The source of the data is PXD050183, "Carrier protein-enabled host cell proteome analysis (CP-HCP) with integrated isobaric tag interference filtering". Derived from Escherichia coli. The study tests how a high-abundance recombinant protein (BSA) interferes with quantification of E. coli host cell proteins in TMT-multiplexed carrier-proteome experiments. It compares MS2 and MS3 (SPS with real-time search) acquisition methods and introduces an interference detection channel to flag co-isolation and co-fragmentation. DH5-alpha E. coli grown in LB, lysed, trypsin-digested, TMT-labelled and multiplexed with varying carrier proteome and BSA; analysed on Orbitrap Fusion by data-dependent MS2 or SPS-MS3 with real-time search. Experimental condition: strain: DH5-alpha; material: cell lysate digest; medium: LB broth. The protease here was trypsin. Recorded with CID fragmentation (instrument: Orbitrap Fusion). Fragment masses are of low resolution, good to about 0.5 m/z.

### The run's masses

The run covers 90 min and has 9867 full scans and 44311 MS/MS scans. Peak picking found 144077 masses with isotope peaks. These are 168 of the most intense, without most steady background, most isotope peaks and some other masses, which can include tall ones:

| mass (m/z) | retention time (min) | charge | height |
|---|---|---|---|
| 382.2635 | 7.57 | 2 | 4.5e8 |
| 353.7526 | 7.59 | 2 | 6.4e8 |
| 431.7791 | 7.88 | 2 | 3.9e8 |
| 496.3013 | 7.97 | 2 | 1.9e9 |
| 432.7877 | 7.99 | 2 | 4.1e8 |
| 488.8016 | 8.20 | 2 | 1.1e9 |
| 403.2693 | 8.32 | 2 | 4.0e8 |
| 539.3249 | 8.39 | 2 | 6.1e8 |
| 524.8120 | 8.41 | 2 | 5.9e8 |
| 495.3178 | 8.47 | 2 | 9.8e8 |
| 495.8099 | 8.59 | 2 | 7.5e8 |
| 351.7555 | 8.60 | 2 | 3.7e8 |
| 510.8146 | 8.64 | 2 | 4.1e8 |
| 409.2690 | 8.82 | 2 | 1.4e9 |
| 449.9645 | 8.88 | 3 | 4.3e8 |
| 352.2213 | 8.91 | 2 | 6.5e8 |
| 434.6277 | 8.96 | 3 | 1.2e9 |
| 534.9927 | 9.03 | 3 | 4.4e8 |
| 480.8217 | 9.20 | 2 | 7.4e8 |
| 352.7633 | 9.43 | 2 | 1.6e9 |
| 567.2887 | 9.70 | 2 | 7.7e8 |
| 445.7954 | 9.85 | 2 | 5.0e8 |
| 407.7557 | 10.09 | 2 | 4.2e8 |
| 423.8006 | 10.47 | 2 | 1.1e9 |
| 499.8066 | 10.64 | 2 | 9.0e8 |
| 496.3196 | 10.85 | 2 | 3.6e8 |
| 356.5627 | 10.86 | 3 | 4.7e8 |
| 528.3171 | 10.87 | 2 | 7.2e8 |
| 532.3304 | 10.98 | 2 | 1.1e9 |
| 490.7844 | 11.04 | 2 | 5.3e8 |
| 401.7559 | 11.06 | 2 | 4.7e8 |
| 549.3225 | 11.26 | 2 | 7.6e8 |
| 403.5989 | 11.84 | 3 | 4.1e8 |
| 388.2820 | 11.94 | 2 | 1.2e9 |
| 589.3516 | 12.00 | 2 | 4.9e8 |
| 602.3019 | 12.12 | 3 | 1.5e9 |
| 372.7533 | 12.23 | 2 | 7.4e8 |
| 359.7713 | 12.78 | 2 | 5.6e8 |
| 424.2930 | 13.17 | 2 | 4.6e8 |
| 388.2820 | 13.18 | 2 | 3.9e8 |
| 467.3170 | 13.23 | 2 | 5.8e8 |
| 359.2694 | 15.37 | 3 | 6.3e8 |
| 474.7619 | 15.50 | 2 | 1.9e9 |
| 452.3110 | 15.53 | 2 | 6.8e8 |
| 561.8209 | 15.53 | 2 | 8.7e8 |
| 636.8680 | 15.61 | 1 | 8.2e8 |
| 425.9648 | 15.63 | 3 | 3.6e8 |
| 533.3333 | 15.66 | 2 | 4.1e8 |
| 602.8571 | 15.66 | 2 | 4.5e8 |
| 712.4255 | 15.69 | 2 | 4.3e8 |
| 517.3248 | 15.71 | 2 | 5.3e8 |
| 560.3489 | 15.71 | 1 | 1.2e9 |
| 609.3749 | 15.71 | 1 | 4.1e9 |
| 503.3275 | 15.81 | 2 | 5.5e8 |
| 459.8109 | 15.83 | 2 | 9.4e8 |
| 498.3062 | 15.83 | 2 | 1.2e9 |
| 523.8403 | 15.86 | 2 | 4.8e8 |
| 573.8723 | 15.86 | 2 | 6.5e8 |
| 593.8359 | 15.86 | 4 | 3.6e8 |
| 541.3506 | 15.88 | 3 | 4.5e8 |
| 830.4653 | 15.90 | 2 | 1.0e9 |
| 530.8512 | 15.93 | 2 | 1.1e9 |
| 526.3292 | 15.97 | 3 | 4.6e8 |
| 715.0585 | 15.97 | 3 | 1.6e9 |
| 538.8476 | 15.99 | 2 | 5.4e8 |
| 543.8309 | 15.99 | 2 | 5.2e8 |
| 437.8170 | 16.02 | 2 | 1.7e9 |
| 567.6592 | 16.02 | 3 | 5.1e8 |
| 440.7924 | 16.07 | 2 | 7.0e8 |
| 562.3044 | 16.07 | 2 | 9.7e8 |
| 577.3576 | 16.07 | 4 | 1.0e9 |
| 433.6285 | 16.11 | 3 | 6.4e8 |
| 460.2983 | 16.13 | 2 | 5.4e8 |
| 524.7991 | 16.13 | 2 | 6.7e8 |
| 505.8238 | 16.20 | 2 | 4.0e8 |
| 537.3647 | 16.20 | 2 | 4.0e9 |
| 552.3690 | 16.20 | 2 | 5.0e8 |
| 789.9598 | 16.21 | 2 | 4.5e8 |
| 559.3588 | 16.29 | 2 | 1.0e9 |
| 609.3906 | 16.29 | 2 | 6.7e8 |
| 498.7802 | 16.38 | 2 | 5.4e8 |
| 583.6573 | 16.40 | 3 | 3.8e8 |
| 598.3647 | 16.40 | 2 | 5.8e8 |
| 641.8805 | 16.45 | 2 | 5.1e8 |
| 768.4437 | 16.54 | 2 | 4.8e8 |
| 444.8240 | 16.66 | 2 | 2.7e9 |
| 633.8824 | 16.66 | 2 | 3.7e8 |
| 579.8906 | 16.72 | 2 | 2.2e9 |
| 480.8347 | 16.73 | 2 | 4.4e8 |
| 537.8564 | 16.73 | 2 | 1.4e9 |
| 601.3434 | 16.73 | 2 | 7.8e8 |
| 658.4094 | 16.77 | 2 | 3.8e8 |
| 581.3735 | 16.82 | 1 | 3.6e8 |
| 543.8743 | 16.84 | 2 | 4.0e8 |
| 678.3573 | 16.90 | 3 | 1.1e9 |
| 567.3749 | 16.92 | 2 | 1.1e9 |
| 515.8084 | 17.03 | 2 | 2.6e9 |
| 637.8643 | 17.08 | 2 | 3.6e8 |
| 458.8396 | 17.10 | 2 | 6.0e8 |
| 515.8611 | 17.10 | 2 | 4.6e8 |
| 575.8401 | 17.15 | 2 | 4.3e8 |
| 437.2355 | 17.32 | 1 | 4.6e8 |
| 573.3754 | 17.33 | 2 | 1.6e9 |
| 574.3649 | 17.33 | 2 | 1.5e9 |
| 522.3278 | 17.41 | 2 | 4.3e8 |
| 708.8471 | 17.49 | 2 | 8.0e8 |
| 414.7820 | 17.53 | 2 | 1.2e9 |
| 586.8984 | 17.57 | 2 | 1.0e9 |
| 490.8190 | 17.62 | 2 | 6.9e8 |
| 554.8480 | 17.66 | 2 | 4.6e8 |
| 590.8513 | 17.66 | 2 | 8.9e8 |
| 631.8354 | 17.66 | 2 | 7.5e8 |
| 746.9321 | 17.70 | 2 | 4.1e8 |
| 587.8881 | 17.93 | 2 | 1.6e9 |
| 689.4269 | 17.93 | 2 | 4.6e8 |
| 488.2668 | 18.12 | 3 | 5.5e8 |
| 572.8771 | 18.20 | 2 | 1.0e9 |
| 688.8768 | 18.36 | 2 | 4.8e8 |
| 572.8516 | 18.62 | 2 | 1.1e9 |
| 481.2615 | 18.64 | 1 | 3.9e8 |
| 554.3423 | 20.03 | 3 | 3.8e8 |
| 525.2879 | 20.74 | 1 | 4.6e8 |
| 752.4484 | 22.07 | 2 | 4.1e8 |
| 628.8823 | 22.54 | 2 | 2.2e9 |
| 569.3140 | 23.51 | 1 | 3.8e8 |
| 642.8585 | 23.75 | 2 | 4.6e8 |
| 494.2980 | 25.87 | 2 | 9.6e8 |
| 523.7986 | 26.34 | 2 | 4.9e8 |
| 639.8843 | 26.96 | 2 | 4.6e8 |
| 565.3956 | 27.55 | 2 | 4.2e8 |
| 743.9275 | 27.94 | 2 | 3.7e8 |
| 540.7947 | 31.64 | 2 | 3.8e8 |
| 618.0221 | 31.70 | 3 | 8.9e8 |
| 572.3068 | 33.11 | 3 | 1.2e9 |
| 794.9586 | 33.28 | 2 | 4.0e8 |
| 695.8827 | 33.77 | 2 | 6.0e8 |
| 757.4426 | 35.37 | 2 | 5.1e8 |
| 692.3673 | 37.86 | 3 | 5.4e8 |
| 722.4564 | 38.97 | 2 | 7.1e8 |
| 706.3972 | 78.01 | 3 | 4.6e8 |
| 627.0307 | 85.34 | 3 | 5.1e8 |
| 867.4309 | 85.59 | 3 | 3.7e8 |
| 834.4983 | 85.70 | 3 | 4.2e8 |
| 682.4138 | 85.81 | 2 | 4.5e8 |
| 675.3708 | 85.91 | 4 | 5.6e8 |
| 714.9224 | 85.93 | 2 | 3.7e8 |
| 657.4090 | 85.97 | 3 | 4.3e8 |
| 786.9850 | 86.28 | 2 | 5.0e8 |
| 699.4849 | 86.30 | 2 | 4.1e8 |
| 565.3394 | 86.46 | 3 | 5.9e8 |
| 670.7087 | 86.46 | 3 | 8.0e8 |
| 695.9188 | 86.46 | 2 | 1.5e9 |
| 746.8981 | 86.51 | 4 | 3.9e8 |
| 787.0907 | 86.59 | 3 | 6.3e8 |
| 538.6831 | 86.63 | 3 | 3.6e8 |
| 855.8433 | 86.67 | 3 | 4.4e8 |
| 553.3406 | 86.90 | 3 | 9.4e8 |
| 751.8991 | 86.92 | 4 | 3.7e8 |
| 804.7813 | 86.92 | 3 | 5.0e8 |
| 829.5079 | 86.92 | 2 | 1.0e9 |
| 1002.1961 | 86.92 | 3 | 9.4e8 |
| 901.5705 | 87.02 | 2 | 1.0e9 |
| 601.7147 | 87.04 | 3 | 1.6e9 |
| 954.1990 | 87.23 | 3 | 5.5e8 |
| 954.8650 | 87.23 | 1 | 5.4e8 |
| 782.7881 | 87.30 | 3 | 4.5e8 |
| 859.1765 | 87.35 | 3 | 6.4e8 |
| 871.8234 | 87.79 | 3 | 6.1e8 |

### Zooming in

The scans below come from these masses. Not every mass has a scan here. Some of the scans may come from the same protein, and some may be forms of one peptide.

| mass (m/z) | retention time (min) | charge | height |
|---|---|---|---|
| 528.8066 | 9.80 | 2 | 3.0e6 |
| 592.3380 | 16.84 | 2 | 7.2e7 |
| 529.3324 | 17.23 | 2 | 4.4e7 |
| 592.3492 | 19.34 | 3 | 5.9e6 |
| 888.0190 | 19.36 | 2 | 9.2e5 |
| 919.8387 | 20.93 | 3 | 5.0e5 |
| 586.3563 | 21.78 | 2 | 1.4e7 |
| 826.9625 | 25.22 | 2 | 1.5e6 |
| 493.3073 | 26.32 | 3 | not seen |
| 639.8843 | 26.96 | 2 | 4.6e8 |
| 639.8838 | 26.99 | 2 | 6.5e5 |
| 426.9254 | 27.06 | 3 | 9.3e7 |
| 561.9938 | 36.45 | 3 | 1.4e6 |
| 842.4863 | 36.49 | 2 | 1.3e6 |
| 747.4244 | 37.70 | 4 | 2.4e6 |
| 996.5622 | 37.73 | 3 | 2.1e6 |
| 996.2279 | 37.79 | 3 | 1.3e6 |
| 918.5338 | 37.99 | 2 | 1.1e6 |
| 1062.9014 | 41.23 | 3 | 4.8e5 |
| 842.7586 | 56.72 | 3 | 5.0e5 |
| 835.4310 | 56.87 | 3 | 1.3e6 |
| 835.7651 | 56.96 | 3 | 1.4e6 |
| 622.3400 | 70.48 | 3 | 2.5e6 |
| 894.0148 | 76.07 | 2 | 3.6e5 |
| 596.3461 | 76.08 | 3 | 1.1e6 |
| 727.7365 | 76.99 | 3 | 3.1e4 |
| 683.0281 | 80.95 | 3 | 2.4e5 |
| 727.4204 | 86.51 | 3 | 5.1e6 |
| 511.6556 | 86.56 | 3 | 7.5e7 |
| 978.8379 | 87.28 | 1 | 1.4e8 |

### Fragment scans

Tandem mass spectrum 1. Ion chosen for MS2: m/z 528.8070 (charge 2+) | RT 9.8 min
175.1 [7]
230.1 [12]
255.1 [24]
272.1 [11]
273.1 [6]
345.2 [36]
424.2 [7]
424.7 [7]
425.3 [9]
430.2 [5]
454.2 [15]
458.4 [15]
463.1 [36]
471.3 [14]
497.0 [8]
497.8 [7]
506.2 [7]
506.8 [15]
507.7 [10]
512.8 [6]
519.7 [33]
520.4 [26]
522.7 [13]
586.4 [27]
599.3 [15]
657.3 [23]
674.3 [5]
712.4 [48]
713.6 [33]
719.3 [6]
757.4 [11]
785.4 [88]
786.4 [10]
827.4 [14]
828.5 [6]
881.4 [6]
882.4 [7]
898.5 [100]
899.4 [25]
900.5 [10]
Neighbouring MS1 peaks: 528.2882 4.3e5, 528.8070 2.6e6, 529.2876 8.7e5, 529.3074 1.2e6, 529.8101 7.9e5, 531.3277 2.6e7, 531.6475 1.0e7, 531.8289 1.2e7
Peak identities: 175.1 = y1, 255.1 = y2-NH3, 272.1 = y2, 345.2 = b1, 430.2 = a2, 454.2 = y4-NH3, 458.4 = b2, 471.3 = y4, 519.7 = prec-H2O 2+, 586.4 = b3, 599.3 = y5, 657.3 = b4, 712.4 = y6, 757.4 = a5, 785.4 = b5, 786.4 = b5 13C, 882.4 = b6
Likeliest peptide: [TMT6plex]-DIQAQPR
Estimated confidence: 0.99

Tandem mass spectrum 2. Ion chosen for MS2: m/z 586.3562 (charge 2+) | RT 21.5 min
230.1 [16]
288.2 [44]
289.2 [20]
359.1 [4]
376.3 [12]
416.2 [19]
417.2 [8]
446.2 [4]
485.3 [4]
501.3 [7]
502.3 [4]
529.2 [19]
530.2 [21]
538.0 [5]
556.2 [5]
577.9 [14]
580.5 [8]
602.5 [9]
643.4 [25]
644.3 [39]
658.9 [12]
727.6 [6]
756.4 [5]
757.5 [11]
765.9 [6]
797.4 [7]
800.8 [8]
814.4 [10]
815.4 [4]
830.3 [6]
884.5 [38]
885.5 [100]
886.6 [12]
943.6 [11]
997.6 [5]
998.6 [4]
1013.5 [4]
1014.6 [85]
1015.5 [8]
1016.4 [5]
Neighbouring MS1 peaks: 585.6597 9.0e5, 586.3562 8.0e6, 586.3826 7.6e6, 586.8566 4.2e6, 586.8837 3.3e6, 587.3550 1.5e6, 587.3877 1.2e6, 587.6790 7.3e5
Peak identities: 288.2 = y2, 416.2 = y3, 501.3 = a3, 529.2 = b3, 530.2 = y4, 643.4 = y5, 756.4 = b5, 884.5 = b6, 997.6 = b7
Likeliest peptide: [TMT6plex]-LDAINQLR
Estimated confidence: 0.70
Close rivals: other (prob. 0.30)

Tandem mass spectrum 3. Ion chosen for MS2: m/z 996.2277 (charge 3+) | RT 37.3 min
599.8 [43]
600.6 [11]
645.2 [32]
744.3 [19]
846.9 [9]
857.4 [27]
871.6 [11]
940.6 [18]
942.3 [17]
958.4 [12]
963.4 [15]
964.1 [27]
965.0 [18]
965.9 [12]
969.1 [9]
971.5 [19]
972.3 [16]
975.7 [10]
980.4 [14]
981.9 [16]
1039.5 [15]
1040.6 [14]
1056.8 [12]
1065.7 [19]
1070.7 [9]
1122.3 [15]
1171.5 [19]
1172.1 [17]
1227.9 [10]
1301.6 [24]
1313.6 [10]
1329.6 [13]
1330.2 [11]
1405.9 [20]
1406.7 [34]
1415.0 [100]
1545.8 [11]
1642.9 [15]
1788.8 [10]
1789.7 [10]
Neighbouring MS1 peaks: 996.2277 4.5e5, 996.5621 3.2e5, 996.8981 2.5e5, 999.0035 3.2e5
Peak identities: 599.8 = y8 2+, 645.2 = b4, 744.3 = b5, 857.4 = b6, 871.6 = y13 2+, 958.4 = b7, 971.5 = y6, 1039.5 = b8-H2O, 1065.7 = y17 2+, 1070.7 = y7, 1122.3 = y18 2+, 1171.5 = y19 2+, 1301.6 = b20 2+, 1313.6 = y9, 1329.6 = y22 2+, 1406.7 = b22 2+, 1545.8 = b13, 1642.9 = y12, 1788.8 = b15, 1789.7 = b15 13C
Likeliest peptide: [TMT6plex]-VNSDVLTVSTVNSQDQVTQK[TMT6plex]PLR
Estimated confidence: 0.99

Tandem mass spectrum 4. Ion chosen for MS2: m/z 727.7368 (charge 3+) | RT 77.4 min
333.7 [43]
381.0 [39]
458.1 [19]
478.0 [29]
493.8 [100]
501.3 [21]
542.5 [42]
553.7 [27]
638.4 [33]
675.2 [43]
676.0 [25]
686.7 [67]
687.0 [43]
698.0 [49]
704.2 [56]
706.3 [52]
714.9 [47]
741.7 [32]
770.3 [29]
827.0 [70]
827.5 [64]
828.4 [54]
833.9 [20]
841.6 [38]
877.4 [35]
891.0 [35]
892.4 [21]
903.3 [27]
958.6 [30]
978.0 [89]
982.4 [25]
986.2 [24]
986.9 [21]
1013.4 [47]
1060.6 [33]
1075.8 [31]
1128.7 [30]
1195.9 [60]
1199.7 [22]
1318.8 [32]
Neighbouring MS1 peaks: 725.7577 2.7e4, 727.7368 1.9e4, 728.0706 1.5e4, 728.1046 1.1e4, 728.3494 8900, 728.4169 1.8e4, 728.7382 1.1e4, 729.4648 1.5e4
Peak identities: nothing assigned
Likeliest peptide: not identified

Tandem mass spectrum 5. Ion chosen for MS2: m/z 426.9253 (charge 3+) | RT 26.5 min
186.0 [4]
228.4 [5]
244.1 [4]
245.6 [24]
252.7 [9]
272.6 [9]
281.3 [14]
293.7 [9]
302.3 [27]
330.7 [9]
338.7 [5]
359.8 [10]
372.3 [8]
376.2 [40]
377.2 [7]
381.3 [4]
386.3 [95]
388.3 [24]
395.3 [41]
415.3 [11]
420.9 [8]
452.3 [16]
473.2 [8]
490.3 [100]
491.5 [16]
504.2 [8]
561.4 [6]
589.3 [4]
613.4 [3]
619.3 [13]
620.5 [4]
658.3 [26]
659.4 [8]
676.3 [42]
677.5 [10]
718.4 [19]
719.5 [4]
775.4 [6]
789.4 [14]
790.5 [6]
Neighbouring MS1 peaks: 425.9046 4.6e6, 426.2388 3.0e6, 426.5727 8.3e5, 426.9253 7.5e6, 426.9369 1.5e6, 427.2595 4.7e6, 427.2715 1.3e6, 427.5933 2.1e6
Peak identities: 245.6 = b2 2+ or y2 2+, 281.3 = b3 2+, 302.3 = y3 2+, 338.7 = b4 2+, 359.8 = y4 2+, 376.2 = y1, 377.2 = y1 13C, 395.3 = y5 2+, 420.9 = prec-H2O 3+, 452.3 = b6 2+, 490.3 = b2, 491.5 = b2 13C, 561.4 = b3, 658.3 = b4-H2O, 659.4 = b4-H2O 13C, 676.3 = b4, 677.5 = b4 13C, 718.4 = y4, 719.5 = y4 13C, 789.4 = y5
Likeliest peptide: [TMT6plex]-PYADNLK[TMT6plex]
Estimated confidence: 0.98

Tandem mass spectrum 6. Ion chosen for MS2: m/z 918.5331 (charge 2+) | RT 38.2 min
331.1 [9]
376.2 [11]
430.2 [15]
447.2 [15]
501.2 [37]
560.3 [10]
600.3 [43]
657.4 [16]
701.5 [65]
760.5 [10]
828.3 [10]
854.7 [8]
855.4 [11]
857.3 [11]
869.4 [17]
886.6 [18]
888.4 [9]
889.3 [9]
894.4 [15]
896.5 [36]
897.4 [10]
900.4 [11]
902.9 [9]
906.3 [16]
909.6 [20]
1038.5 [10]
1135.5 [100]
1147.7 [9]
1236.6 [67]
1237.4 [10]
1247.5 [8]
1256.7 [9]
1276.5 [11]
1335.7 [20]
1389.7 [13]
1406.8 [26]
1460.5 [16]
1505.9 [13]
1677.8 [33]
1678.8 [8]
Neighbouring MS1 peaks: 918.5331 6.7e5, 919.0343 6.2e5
Peak identities: 331.1 = b1, 376.2 = y1, 430.2 = b2, 447.2 = y2, 501.2 = b3, 560.3 = y3, 600.3 = b4, 701.5 = b5, 760.5 = y5, 909.6 = prec-H2O 2+, 1038.5 = y7, 1135.5 = y8, 1147.7 = b9, 1236.6 = y9, 1237.4 = y9 13C, 1276.5 = b10, 1335.7 = y10, 1389.7 = b11, 1406.8 = y11, 1505.9 = y12
Likeliest peptide: [TMT6plex]-TVAVTPDYAEIAK[TMT6plex]
Estimated confidence: 0.99

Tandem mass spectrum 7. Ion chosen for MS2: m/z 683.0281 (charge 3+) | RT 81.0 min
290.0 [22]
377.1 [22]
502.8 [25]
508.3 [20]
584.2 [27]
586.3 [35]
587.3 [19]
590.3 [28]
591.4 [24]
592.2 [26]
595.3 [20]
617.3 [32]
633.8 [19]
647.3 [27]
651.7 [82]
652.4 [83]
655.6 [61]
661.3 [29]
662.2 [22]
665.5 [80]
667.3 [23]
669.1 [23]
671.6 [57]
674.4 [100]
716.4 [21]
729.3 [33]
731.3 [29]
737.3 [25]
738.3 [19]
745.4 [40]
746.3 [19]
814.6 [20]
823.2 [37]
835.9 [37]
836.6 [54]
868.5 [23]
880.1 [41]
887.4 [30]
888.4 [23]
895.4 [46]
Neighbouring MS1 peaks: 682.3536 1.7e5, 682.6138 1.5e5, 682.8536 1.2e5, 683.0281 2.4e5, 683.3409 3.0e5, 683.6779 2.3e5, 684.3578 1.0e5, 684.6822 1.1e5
Peak identities: 290.0 = y2, 377.1 = y3, 590.3 = y5 or y10 2+, 592.2 = b9 2+, 655.6 = b10 2+, 729.3 = b11 2+, 731.3 = y13 2+, 737.3 = y6, 835.9 = b13 2+, 868.5 = b6
Likeliest peptide: [TMT6plex]-DELPALVQSQFNVSDR
Estimated confidence: 0.90

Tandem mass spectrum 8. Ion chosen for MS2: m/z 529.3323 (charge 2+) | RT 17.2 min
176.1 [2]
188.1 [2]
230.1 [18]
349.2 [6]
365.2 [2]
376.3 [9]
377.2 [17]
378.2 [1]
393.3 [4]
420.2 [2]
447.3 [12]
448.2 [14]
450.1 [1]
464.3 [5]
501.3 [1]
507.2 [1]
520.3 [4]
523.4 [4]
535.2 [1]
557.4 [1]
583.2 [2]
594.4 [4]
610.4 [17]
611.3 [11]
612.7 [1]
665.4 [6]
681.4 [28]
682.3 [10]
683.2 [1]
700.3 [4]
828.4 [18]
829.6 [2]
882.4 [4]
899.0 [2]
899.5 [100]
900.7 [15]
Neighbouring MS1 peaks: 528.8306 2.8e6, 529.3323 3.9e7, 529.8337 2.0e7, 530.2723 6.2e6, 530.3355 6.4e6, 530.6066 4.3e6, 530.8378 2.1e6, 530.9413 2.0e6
Peak identities: nothing assigned
Likeliest peptide: not identified

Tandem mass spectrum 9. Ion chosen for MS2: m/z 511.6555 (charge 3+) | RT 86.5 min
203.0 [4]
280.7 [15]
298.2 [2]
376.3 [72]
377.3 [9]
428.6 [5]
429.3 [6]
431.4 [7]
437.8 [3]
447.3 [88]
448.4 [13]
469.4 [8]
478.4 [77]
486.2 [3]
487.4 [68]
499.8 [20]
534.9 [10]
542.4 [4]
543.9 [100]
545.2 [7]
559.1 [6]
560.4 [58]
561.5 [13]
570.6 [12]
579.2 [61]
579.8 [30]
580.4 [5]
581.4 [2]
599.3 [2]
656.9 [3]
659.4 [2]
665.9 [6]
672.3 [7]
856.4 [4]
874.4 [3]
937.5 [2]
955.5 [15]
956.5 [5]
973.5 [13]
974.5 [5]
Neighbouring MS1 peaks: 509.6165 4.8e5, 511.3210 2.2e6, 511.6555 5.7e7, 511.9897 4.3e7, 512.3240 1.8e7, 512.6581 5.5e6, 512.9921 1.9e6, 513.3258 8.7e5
Peak identities: 280.7 = y3 2+ or b4 2+, 376.3 = y1, 377.3 = y1 13C, 429.3 = y2-H2O, 447.3 = y2, 448.4 = y2 13C, 478.4 = b8-H2O 2+ or y7-H2O 2+, 487.4 = y7 2+ or b8 2+, 534.9 = b9-H2O 2+, 543.9 = b9 2+, 560.4 = y3, 561.5 = y3 13C, 570.6 = b10-H2O 2+, 579.2 = b10 2+, 955.5 = b8-H2O, 973.5 = b8, 974.5 = b8 13C
Likeliest peptide: [TMT6plex]-SSVGLTQALAK[TMT6plex]
Estimated confidence: 0.25
Close rivals: [TMT6plex]-M[Oxidation]ALPRITQK[TMT6plex] picked at isotope +1 (prob. 0.15); [TMT6plex]-SSVGLTQAALK[TMT6plex] (prob. 0.10); other (prob. 0.50)

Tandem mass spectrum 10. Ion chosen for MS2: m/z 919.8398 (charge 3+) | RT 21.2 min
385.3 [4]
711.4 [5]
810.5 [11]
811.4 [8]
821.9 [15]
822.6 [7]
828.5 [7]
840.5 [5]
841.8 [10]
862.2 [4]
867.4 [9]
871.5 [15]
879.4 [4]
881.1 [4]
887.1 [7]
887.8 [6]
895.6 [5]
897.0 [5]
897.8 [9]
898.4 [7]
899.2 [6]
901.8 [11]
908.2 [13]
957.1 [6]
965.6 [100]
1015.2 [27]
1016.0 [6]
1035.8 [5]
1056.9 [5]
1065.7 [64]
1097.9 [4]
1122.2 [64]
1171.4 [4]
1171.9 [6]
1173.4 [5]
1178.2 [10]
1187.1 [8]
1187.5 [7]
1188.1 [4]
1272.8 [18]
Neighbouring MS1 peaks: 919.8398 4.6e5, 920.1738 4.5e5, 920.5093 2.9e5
Compared with scan 3, the neutral mass is about 229.16 Da lighter. The peaks in common include scan 3's y13 2+, y17 2+, y18 2+ and y19 2+. Moved by the same mass, divided by the ion's charge: scan 3's b20 2+ to 1187.1.
Peak identities: 385.3 = y3, 711.4 = b7-H2O, 810.5 = b8-H2O, 821.9 = y12 2+, 828.5 = b8, 871.5 = y13 2+, 898.4 = b9-NH3, 965.6 = y15 2+, 1015.2 = y16 2+, 1065.7 = y17 2+, 1122.2 = y18 2+, 1171.9 = y19 2+, 1178.2 = b20-H2O 2+, 1187.1 = b20 2+, 1272.8 = y21 2+
Likeliest peptide: VNSDVLTVSTVNSQDQVTQK[TMT6plex]PLR
Estimated confidence: 0.90

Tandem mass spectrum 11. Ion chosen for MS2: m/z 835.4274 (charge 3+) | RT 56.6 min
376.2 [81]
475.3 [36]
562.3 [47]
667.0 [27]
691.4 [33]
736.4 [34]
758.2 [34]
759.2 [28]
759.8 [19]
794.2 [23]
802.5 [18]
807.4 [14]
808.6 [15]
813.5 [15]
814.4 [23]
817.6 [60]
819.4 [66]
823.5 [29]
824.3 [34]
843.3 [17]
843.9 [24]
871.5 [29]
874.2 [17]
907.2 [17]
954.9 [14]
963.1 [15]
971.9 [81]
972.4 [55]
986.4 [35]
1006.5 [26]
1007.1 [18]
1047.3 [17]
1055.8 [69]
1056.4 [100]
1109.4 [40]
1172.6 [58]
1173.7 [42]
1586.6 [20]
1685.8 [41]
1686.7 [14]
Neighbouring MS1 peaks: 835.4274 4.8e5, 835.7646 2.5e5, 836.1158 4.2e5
Peak identities: 376.2 = y1, 475.3 = y2, 562.3 = y3, 667.0 = y10 2+, 691.4 = y4, 758.2 = b4, 759.8 = y12 2+, 794.2 = b12 2+, 817.6 = y13 2+, 819.4 = y5, 843.9 = b13 2+, 871.5 = b5, 874.2 = y14 2+, 907.2 = b14 2+, 963.1 = b15-H2O 2+, 971.9 = b15 2+, 986.4 = b6, 1006.5 = b16-H2O 2+, 1172.6 = b8, 1173.7 = b8 13C, 1586.6 = b12, 1685.8 = b13, 1686.7 = b13 13C
Likeliest peptide: [TMT6plex]-NIDWLDGEGNDQVQESVK[TMT6plex]
Estimated confidence: 0.99

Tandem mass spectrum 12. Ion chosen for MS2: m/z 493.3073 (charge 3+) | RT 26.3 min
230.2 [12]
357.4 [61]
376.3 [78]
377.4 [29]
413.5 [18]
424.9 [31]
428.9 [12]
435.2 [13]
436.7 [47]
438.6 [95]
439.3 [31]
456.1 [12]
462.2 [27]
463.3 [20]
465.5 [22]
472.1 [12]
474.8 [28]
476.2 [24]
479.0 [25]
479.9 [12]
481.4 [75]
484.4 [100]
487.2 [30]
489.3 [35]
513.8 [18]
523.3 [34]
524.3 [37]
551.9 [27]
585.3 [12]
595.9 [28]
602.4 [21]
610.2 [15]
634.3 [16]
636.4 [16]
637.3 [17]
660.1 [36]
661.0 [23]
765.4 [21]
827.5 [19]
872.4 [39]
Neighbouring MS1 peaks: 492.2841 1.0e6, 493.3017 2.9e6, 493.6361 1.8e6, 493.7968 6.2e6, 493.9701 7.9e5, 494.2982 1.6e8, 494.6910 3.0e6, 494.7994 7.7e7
Peak identities: 357.4 = b4 2+, 376.3 = y1, 438.6 = b5 2+, 489.3 = y2, 551.9 = b7 2+, 585.3 = b3, 602.4 = y3, 765.4 = y4
Likeliest peptide: [TMT6plex]-FHAQYLLK[TMT6plex]
Estimated confidence: 0.99

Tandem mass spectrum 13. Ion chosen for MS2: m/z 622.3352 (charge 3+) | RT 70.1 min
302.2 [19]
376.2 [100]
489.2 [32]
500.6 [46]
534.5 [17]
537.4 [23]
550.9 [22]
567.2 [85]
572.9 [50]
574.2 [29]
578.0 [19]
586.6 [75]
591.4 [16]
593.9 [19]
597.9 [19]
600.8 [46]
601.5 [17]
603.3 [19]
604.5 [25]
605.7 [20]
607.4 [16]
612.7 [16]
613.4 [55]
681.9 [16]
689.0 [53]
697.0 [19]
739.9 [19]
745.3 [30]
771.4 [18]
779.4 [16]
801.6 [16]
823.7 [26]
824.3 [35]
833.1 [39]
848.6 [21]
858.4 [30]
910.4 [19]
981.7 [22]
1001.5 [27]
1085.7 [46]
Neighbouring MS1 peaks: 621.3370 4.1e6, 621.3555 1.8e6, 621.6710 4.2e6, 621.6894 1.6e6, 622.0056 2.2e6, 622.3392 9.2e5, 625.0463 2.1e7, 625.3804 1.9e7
Peak identities: 376.2 = y1, 489.2 = y2, 500.6 = b11 2+, 574.2 = b12 2+, 604.5 = y3, 689.0 = b14 2+, 739.9 = y12 2+, 745.3 = b8 or b15 2+, 833.1 = y14 2+, 858.4 = b9
Likeliest peptide: TVSVDAGDIAAFNDLK[TMT6plex]
Estimated confidence: 0.99

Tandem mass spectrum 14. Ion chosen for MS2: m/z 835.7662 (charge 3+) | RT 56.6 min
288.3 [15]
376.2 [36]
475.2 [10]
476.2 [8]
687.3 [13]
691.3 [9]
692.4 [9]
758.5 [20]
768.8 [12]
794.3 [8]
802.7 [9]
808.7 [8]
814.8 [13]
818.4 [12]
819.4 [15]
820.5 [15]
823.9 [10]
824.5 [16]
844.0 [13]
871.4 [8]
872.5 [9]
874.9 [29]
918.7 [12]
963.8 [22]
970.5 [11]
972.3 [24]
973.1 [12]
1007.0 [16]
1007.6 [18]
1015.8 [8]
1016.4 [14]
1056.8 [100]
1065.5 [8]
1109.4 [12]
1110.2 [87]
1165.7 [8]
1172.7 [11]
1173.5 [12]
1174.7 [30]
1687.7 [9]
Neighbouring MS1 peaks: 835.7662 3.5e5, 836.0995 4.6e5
Peak identities: 376.2 = y1, 475.2 = y2, 691.3 = y4, 758.5 = b4, 794.3 = b12 2+, 808.7 = y13-H2O 2+, 819.4 = y5, 844.0 = b13 2+, 871.4 = b5, 874.9 = y14 2+, 918.7 = y6, 963.8 = b15-H2O 2+, 972.3 = b15 2+, 1007.0 = b16-H2O 2+, 1056.8 = b17-H2O 2+, 1065.5 = b17 2+, 1172.7 = b8
Likeliest peptide: [TMT6plex]-NIDWLDGEGN[Deamidated]DQVQESVK[TMT6plex]
Estimated confidence: 0.40
Close rivals: [TMT6plex]-NIDWLDGEGNDQ[Deamidated]VQESVK[TMT6plex] (prob. 0.25); [TMT6plex]-N[Deamidated]IDWLDGEGNDQVQESVK[TMT6plex] (prob. 0.10); other (prob. 0.25)
Positional isomers that this scan does not fully resolve.

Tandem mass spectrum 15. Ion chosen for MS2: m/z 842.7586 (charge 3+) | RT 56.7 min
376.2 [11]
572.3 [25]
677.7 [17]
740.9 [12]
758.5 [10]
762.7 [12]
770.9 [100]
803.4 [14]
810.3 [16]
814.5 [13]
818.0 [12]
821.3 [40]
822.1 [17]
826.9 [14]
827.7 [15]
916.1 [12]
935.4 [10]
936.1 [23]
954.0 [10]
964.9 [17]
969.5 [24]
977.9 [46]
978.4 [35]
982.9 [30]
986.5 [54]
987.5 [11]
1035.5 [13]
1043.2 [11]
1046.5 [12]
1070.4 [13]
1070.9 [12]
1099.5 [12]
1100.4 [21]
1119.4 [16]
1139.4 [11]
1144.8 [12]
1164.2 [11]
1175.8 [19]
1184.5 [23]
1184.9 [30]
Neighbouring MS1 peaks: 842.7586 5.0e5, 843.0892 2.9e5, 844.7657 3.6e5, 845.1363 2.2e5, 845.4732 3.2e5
Peak identities: 376.2 = y1, 572.3 = b3, 758.5 = b4, 770.9 = y12 2+, 977.9 = y15 2+, 982.9 = b15 2+, 986.5 = b6, 987.5 = b6 13C, 1035.5 = y16 2+
Likeliest peptide: [TMT6plex]-NIDWLDGEGNDQVQESVK[TMT6plex] + a sodium ion in place of a proton (+21.982 Da) (site open)
Estimated confidence: 0.40
Close rivals: other (prob. 0.60)

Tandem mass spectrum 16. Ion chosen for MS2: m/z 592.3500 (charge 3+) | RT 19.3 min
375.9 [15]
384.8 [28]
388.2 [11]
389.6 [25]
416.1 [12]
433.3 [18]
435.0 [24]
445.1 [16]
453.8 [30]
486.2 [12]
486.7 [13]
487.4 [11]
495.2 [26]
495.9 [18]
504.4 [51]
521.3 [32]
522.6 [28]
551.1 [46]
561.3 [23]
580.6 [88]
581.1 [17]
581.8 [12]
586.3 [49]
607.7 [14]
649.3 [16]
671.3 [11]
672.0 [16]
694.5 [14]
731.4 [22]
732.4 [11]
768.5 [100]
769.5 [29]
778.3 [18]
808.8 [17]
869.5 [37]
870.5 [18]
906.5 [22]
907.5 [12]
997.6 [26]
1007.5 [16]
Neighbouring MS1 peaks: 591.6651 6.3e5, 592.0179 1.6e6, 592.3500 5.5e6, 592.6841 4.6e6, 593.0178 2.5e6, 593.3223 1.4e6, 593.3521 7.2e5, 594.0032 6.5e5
Peak identities: 433.3 = y2, 435.0 = y6 2+, 453.8 = b6 2+, 551.1 = b8 2+, 561.3 = y3, 586.3 = prec-H2O 3+, 607.7 = b9 2+, 671.3 = b10 2+, 731.4 = y5, 732.4 = y5 13C, 906.5 = b6, 907.5 = b6 13C, 997.6 = y7
Likeliest peptide: [TMT6plex]-YLLGTEHGIQGK[TMT6plex] picked at isotope +1
Estimated confidence: 0.99

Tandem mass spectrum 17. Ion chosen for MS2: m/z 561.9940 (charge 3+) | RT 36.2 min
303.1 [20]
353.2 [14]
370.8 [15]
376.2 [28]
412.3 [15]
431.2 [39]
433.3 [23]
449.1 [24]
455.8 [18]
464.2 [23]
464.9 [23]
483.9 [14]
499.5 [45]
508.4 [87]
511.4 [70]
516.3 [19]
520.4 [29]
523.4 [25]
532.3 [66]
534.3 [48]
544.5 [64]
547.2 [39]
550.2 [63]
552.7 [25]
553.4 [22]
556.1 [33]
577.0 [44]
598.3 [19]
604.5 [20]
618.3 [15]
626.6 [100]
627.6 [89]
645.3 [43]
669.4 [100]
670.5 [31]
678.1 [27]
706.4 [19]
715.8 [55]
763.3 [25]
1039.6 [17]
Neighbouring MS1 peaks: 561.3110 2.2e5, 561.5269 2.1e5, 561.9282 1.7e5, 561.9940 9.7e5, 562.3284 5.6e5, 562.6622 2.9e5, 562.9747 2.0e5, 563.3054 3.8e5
Peak identities: 303.1 = y2, 412.3 = b6 2+, 431.2 = y3, 455.8 = b7 2+, 508.4 = y9 2+, 511.4 = b8-H2O 2+, 520.4 = b8 2+, 532.3 = y4, 556.1 = prec-H2O 3+, 577.0 = b9 2+, 618.3 = b10-H2O 2+, 645.3 = y5, 669.4 = b4, 670.5 = b4 13C, 1039.6 = b8
Likeliest peptide: [TMT6plex]-IVNLPGSEITQQR
Estimated confidence: 0.99

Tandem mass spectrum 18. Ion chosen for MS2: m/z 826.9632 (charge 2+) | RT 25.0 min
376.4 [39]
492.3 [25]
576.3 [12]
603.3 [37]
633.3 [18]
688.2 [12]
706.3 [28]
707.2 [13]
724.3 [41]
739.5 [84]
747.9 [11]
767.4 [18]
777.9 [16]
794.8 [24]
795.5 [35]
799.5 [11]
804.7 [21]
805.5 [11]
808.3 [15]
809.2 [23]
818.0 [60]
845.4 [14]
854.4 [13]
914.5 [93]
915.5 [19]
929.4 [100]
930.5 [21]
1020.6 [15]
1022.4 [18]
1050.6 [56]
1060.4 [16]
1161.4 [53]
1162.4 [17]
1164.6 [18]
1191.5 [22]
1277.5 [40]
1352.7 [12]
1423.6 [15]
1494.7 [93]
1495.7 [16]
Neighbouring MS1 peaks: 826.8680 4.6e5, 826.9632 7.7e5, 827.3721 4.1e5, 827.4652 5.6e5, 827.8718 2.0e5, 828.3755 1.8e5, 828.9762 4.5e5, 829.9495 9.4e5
Peak identities: 376.4 = y1, 576.3 = y3, 603.3 = b4, 739.5 = y4, 799.5 = b6, 818.0 = prec-H2O 2+, 854.4 = y5, 914.5 = b7, 915.5 = b7 13C, 1050.6 = y7, 1060.4 = b8-NH3, 1164.6 = y8, 1277.5 = b10, 1352.7 = y10
Likeliest peptide: [TMT6plex]-AGMNPVDYTVK[TMT6plex]
Estimated confidence: 0.99

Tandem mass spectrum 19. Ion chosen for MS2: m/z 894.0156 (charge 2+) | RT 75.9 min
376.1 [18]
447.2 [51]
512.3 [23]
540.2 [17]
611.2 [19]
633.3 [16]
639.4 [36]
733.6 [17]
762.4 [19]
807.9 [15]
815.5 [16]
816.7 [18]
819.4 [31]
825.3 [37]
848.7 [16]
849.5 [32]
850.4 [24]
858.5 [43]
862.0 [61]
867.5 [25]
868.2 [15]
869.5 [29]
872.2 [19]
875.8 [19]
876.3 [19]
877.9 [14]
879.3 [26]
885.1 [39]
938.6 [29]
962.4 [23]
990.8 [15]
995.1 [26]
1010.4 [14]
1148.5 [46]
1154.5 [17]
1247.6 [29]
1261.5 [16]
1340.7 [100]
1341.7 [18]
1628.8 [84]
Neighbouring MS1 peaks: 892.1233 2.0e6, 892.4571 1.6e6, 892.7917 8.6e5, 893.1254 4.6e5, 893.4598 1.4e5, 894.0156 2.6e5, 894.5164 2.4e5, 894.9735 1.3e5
Peak identities: 376.1 = y1, 447.2 = y2, 512.3 = a4, 540.2 = b4, 611.2 = a5, 633.3 = y4, 639.4 = b5, 762.4 = y5, 825.3 = b6, 849.5 = y6, 885.1 = prec-H2O 2+, 938.6 = b7, 962.4 = y7, 1148.5 = y8, 1154.5 = b9, 1247.6 = y9, 1340.7 = b11, 1341.7 = b11 13C
Likeliest peptide: [TMT6plex]-GGPVVWLSEADAK[TMT6plex]
Estimated confidence: 0.99

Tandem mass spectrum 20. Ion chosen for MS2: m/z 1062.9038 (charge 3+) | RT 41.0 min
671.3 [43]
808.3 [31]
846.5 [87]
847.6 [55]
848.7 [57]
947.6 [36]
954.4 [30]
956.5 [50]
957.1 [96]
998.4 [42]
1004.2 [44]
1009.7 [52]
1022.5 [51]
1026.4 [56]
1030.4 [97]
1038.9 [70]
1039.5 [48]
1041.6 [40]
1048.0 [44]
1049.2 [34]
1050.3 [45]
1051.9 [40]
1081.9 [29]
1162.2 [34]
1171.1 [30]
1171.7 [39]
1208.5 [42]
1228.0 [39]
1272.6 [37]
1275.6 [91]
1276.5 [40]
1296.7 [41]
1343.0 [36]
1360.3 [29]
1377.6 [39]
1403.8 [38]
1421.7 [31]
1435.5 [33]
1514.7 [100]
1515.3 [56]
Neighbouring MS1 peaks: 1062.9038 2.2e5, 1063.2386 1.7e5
Peak identities: 1208.5 = y18 2+, 1228.0 = b18 2+, 1272.6 = y19 2+, 1377.6 = b21 2+, 1421.7 = y22 2+
Likeliest peptide: [TMT6plex]-DLGQQGGVK[TMT6plex]PEEVDWQDN[Deamidated]GLEGK[TMT6plex]
Estimated confidence: 0.60
Close rivals: [TMT6plex]-DLGQQGGVK[TMT6plex]PEEVDWQ[Deamidated]DNGLEGK[TMT6plex] (prob. 0.10); [TMT6plex]-DLGQQGGVK[TMT6plex]PEEVDWQDNGLEGK[TMT6plex] picked at isotope +1 (prob. 0.05); other (prob. 0.25)
Either deamidation, or the instrument picked a heavier isotope.

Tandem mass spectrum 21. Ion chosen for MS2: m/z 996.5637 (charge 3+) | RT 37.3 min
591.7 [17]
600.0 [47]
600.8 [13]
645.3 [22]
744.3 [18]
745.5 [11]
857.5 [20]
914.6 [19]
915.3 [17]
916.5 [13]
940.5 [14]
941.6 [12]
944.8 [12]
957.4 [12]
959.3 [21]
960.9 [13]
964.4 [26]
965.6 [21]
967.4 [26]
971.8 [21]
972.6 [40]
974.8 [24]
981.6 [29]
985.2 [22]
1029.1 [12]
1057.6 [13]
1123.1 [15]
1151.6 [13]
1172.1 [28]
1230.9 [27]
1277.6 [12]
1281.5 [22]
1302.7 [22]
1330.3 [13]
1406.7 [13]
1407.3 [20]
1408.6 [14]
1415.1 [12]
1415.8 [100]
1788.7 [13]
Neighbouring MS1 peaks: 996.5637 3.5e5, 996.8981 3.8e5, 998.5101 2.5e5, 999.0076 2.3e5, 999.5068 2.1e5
Peak identities: 600.0 = y8 2+, 645.3 = b4, 744.3 = b5, 857.5 = b6, 940.5 = b7-H2O, 959.3 = b16 2+, 971.8 = y6, 1057.6 = b8, 1123.1 = b19 2+, 1172.1 = y19 2+, 1407.3 = b22 2+, 1788.7 = b15
Likeliest peptide: [TMT6plex]-VNSDVLTVSTVNSQDQVTQK[TMT6plex]PLR picked at isotope +1
Estimated confidence: 0.80
Close rivals: other (prob. 0.20)

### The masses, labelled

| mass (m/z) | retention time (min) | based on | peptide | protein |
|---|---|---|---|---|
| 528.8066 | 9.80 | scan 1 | [TMT6plex]-DIQAQPR | narG (or a close relative) |
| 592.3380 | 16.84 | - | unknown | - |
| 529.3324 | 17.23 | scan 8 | unknown | - |
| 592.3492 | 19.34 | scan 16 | [TMT6plex]-YLLGTEHGIQGK[TMT6plex] picked at isotope +1 | narG |
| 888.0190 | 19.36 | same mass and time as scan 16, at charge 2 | [TMT6plex]-YLLGTEHGIQGK[TMT6plex] picked at isotope +1 | narG |
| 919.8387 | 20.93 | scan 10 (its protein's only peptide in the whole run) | VNSDVLTVSTVNSQDQVTQK[TMT6plex]PLR | fis (rests on one peptide) |
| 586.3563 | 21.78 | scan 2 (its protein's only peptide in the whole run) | [TMT6plex]-LDAINQLR (uncertain) | cyaA, if the peptide is right (rests on one peptide) |
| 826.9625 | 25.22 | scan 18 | [TMT6plex]-AGMNPVDYTVK[TMT6plex] | narG |
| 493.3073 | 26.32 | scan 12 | [TMT6plex]-FHAQYLLK[TMT6plex] | yeiG |
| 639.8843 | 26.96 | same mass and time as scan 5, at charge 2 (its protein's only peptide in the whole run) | [TMT6plex]-PYADNLK[TMT6plex] | yfhM (rests on one peptide) |
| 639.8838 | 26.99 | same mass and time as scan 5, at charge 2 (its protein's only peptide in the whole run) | [TMT6plex]-PYADNLK[TMT6plex] | yfhM (rests on one peptide) |
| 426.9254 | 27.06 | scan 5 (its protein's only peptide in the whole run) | [TMT6plex]-PYADNLK[TMT6plex] | yfhM (rests on one peptide) |
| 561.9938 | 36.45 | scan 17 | [TMT6plex]-IVNLPGSEITQQR | narG |
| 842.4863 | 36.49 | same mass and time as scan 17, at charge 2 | [TMT6plex]-IVNLPGSEITQQR | narG |
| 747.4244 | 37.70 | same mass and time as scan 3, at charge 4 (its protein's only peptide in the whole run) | [TMT6plex]-VNSDVLTVSTVNSQDQVTQK[TMT6plex]PLR | fis (rests on one peptide) |
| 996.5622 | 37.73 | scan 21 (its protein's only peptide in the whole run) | [TMT6plex]-VNSDVLTVSTVNSQDQVTQK[TMT6plex]PLR picked at isotope +1 (uncertain) | fis, if the peptide is right (rests on one peptide) |
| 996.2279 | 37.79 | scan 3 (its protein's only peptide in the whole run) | [TMT6plex]-VNSDVLTVSTVNSQDQVTQK[TMT6plex]PLR | fis (rests on one peptide) |
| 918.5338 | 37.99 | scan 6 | [TMT6plex]-TVAVTPDYAEIAK[TMT6plex] | narG |
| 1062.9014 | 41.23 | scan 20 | [TMT6plex]-DLGQQGGVK[TMT6plex]PEEVDWQDN[Deamidated]GLEGK[TMT6plex] (uncertain) | narG, if the peptide is right |
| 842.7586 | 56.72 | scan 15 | [TMT6plex]-NIDWLDGEGNDQVQESVK[TMT6plex] plus a sodium ion in place of a proton (+21.982 Da), site not determined (only a guess) | narG, if the peptide is right |
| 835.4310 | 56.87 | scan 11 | [TMT6plex]-NIDWLDGEGNDQVQESVK[TMT6plex] | narG |
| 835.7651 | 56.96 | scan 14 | [TMT6plex]-NIDWLDGEGN[Deamidated]DQVQESVK[TMT6plex] (only a guess) | narG, if the peptide is right |
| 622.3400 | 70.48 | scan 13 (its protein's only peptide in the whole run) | TVSVDAGDIAAFNDLK[TMT6plex] | agaV (rests on one peptide) |
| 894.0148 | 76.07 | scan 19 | [TMT6plex]-GGPVVWLSEADAK[TMT6plex] | narG |
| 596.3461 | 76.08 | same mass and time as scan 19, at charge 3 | [TMT6plex]-GGPVVWLSEADAK[TMT6plex] | narG |
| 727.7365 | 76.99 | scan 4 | unknown | - |
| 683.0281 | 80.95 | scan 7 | [TMT6plex]-DELPALVQSQFNVSDR | yeiG |
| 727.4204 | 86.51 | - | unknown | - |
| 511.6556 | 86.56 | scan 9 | [TMT6plex]-SSVGLTQALAK[TMT6plex] (only a guess) | - |
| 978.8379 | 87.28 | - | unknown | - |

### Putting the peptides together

- Scans 1, 6, 11, 16, 17, 18 and 19: 7 peptides of Respiratory nitrate reductase 1 alpha chain (narG, P09152). These scans cover residues 278-290, 676-686, 731-742, 999-1005, 1114-1126, 1169-1181 and 1230-1247 of its 1247 residues. 1 of the peptides could also come from a close relative. Scans 14, 15 and 20 may belong here too.
- Scans 7 and 12: 2 peptides of S-formylglutathione hydrolase YeiG (yeiG, Q8X635). These scans cover residues 123-138 and 271-278 of its 278 residues.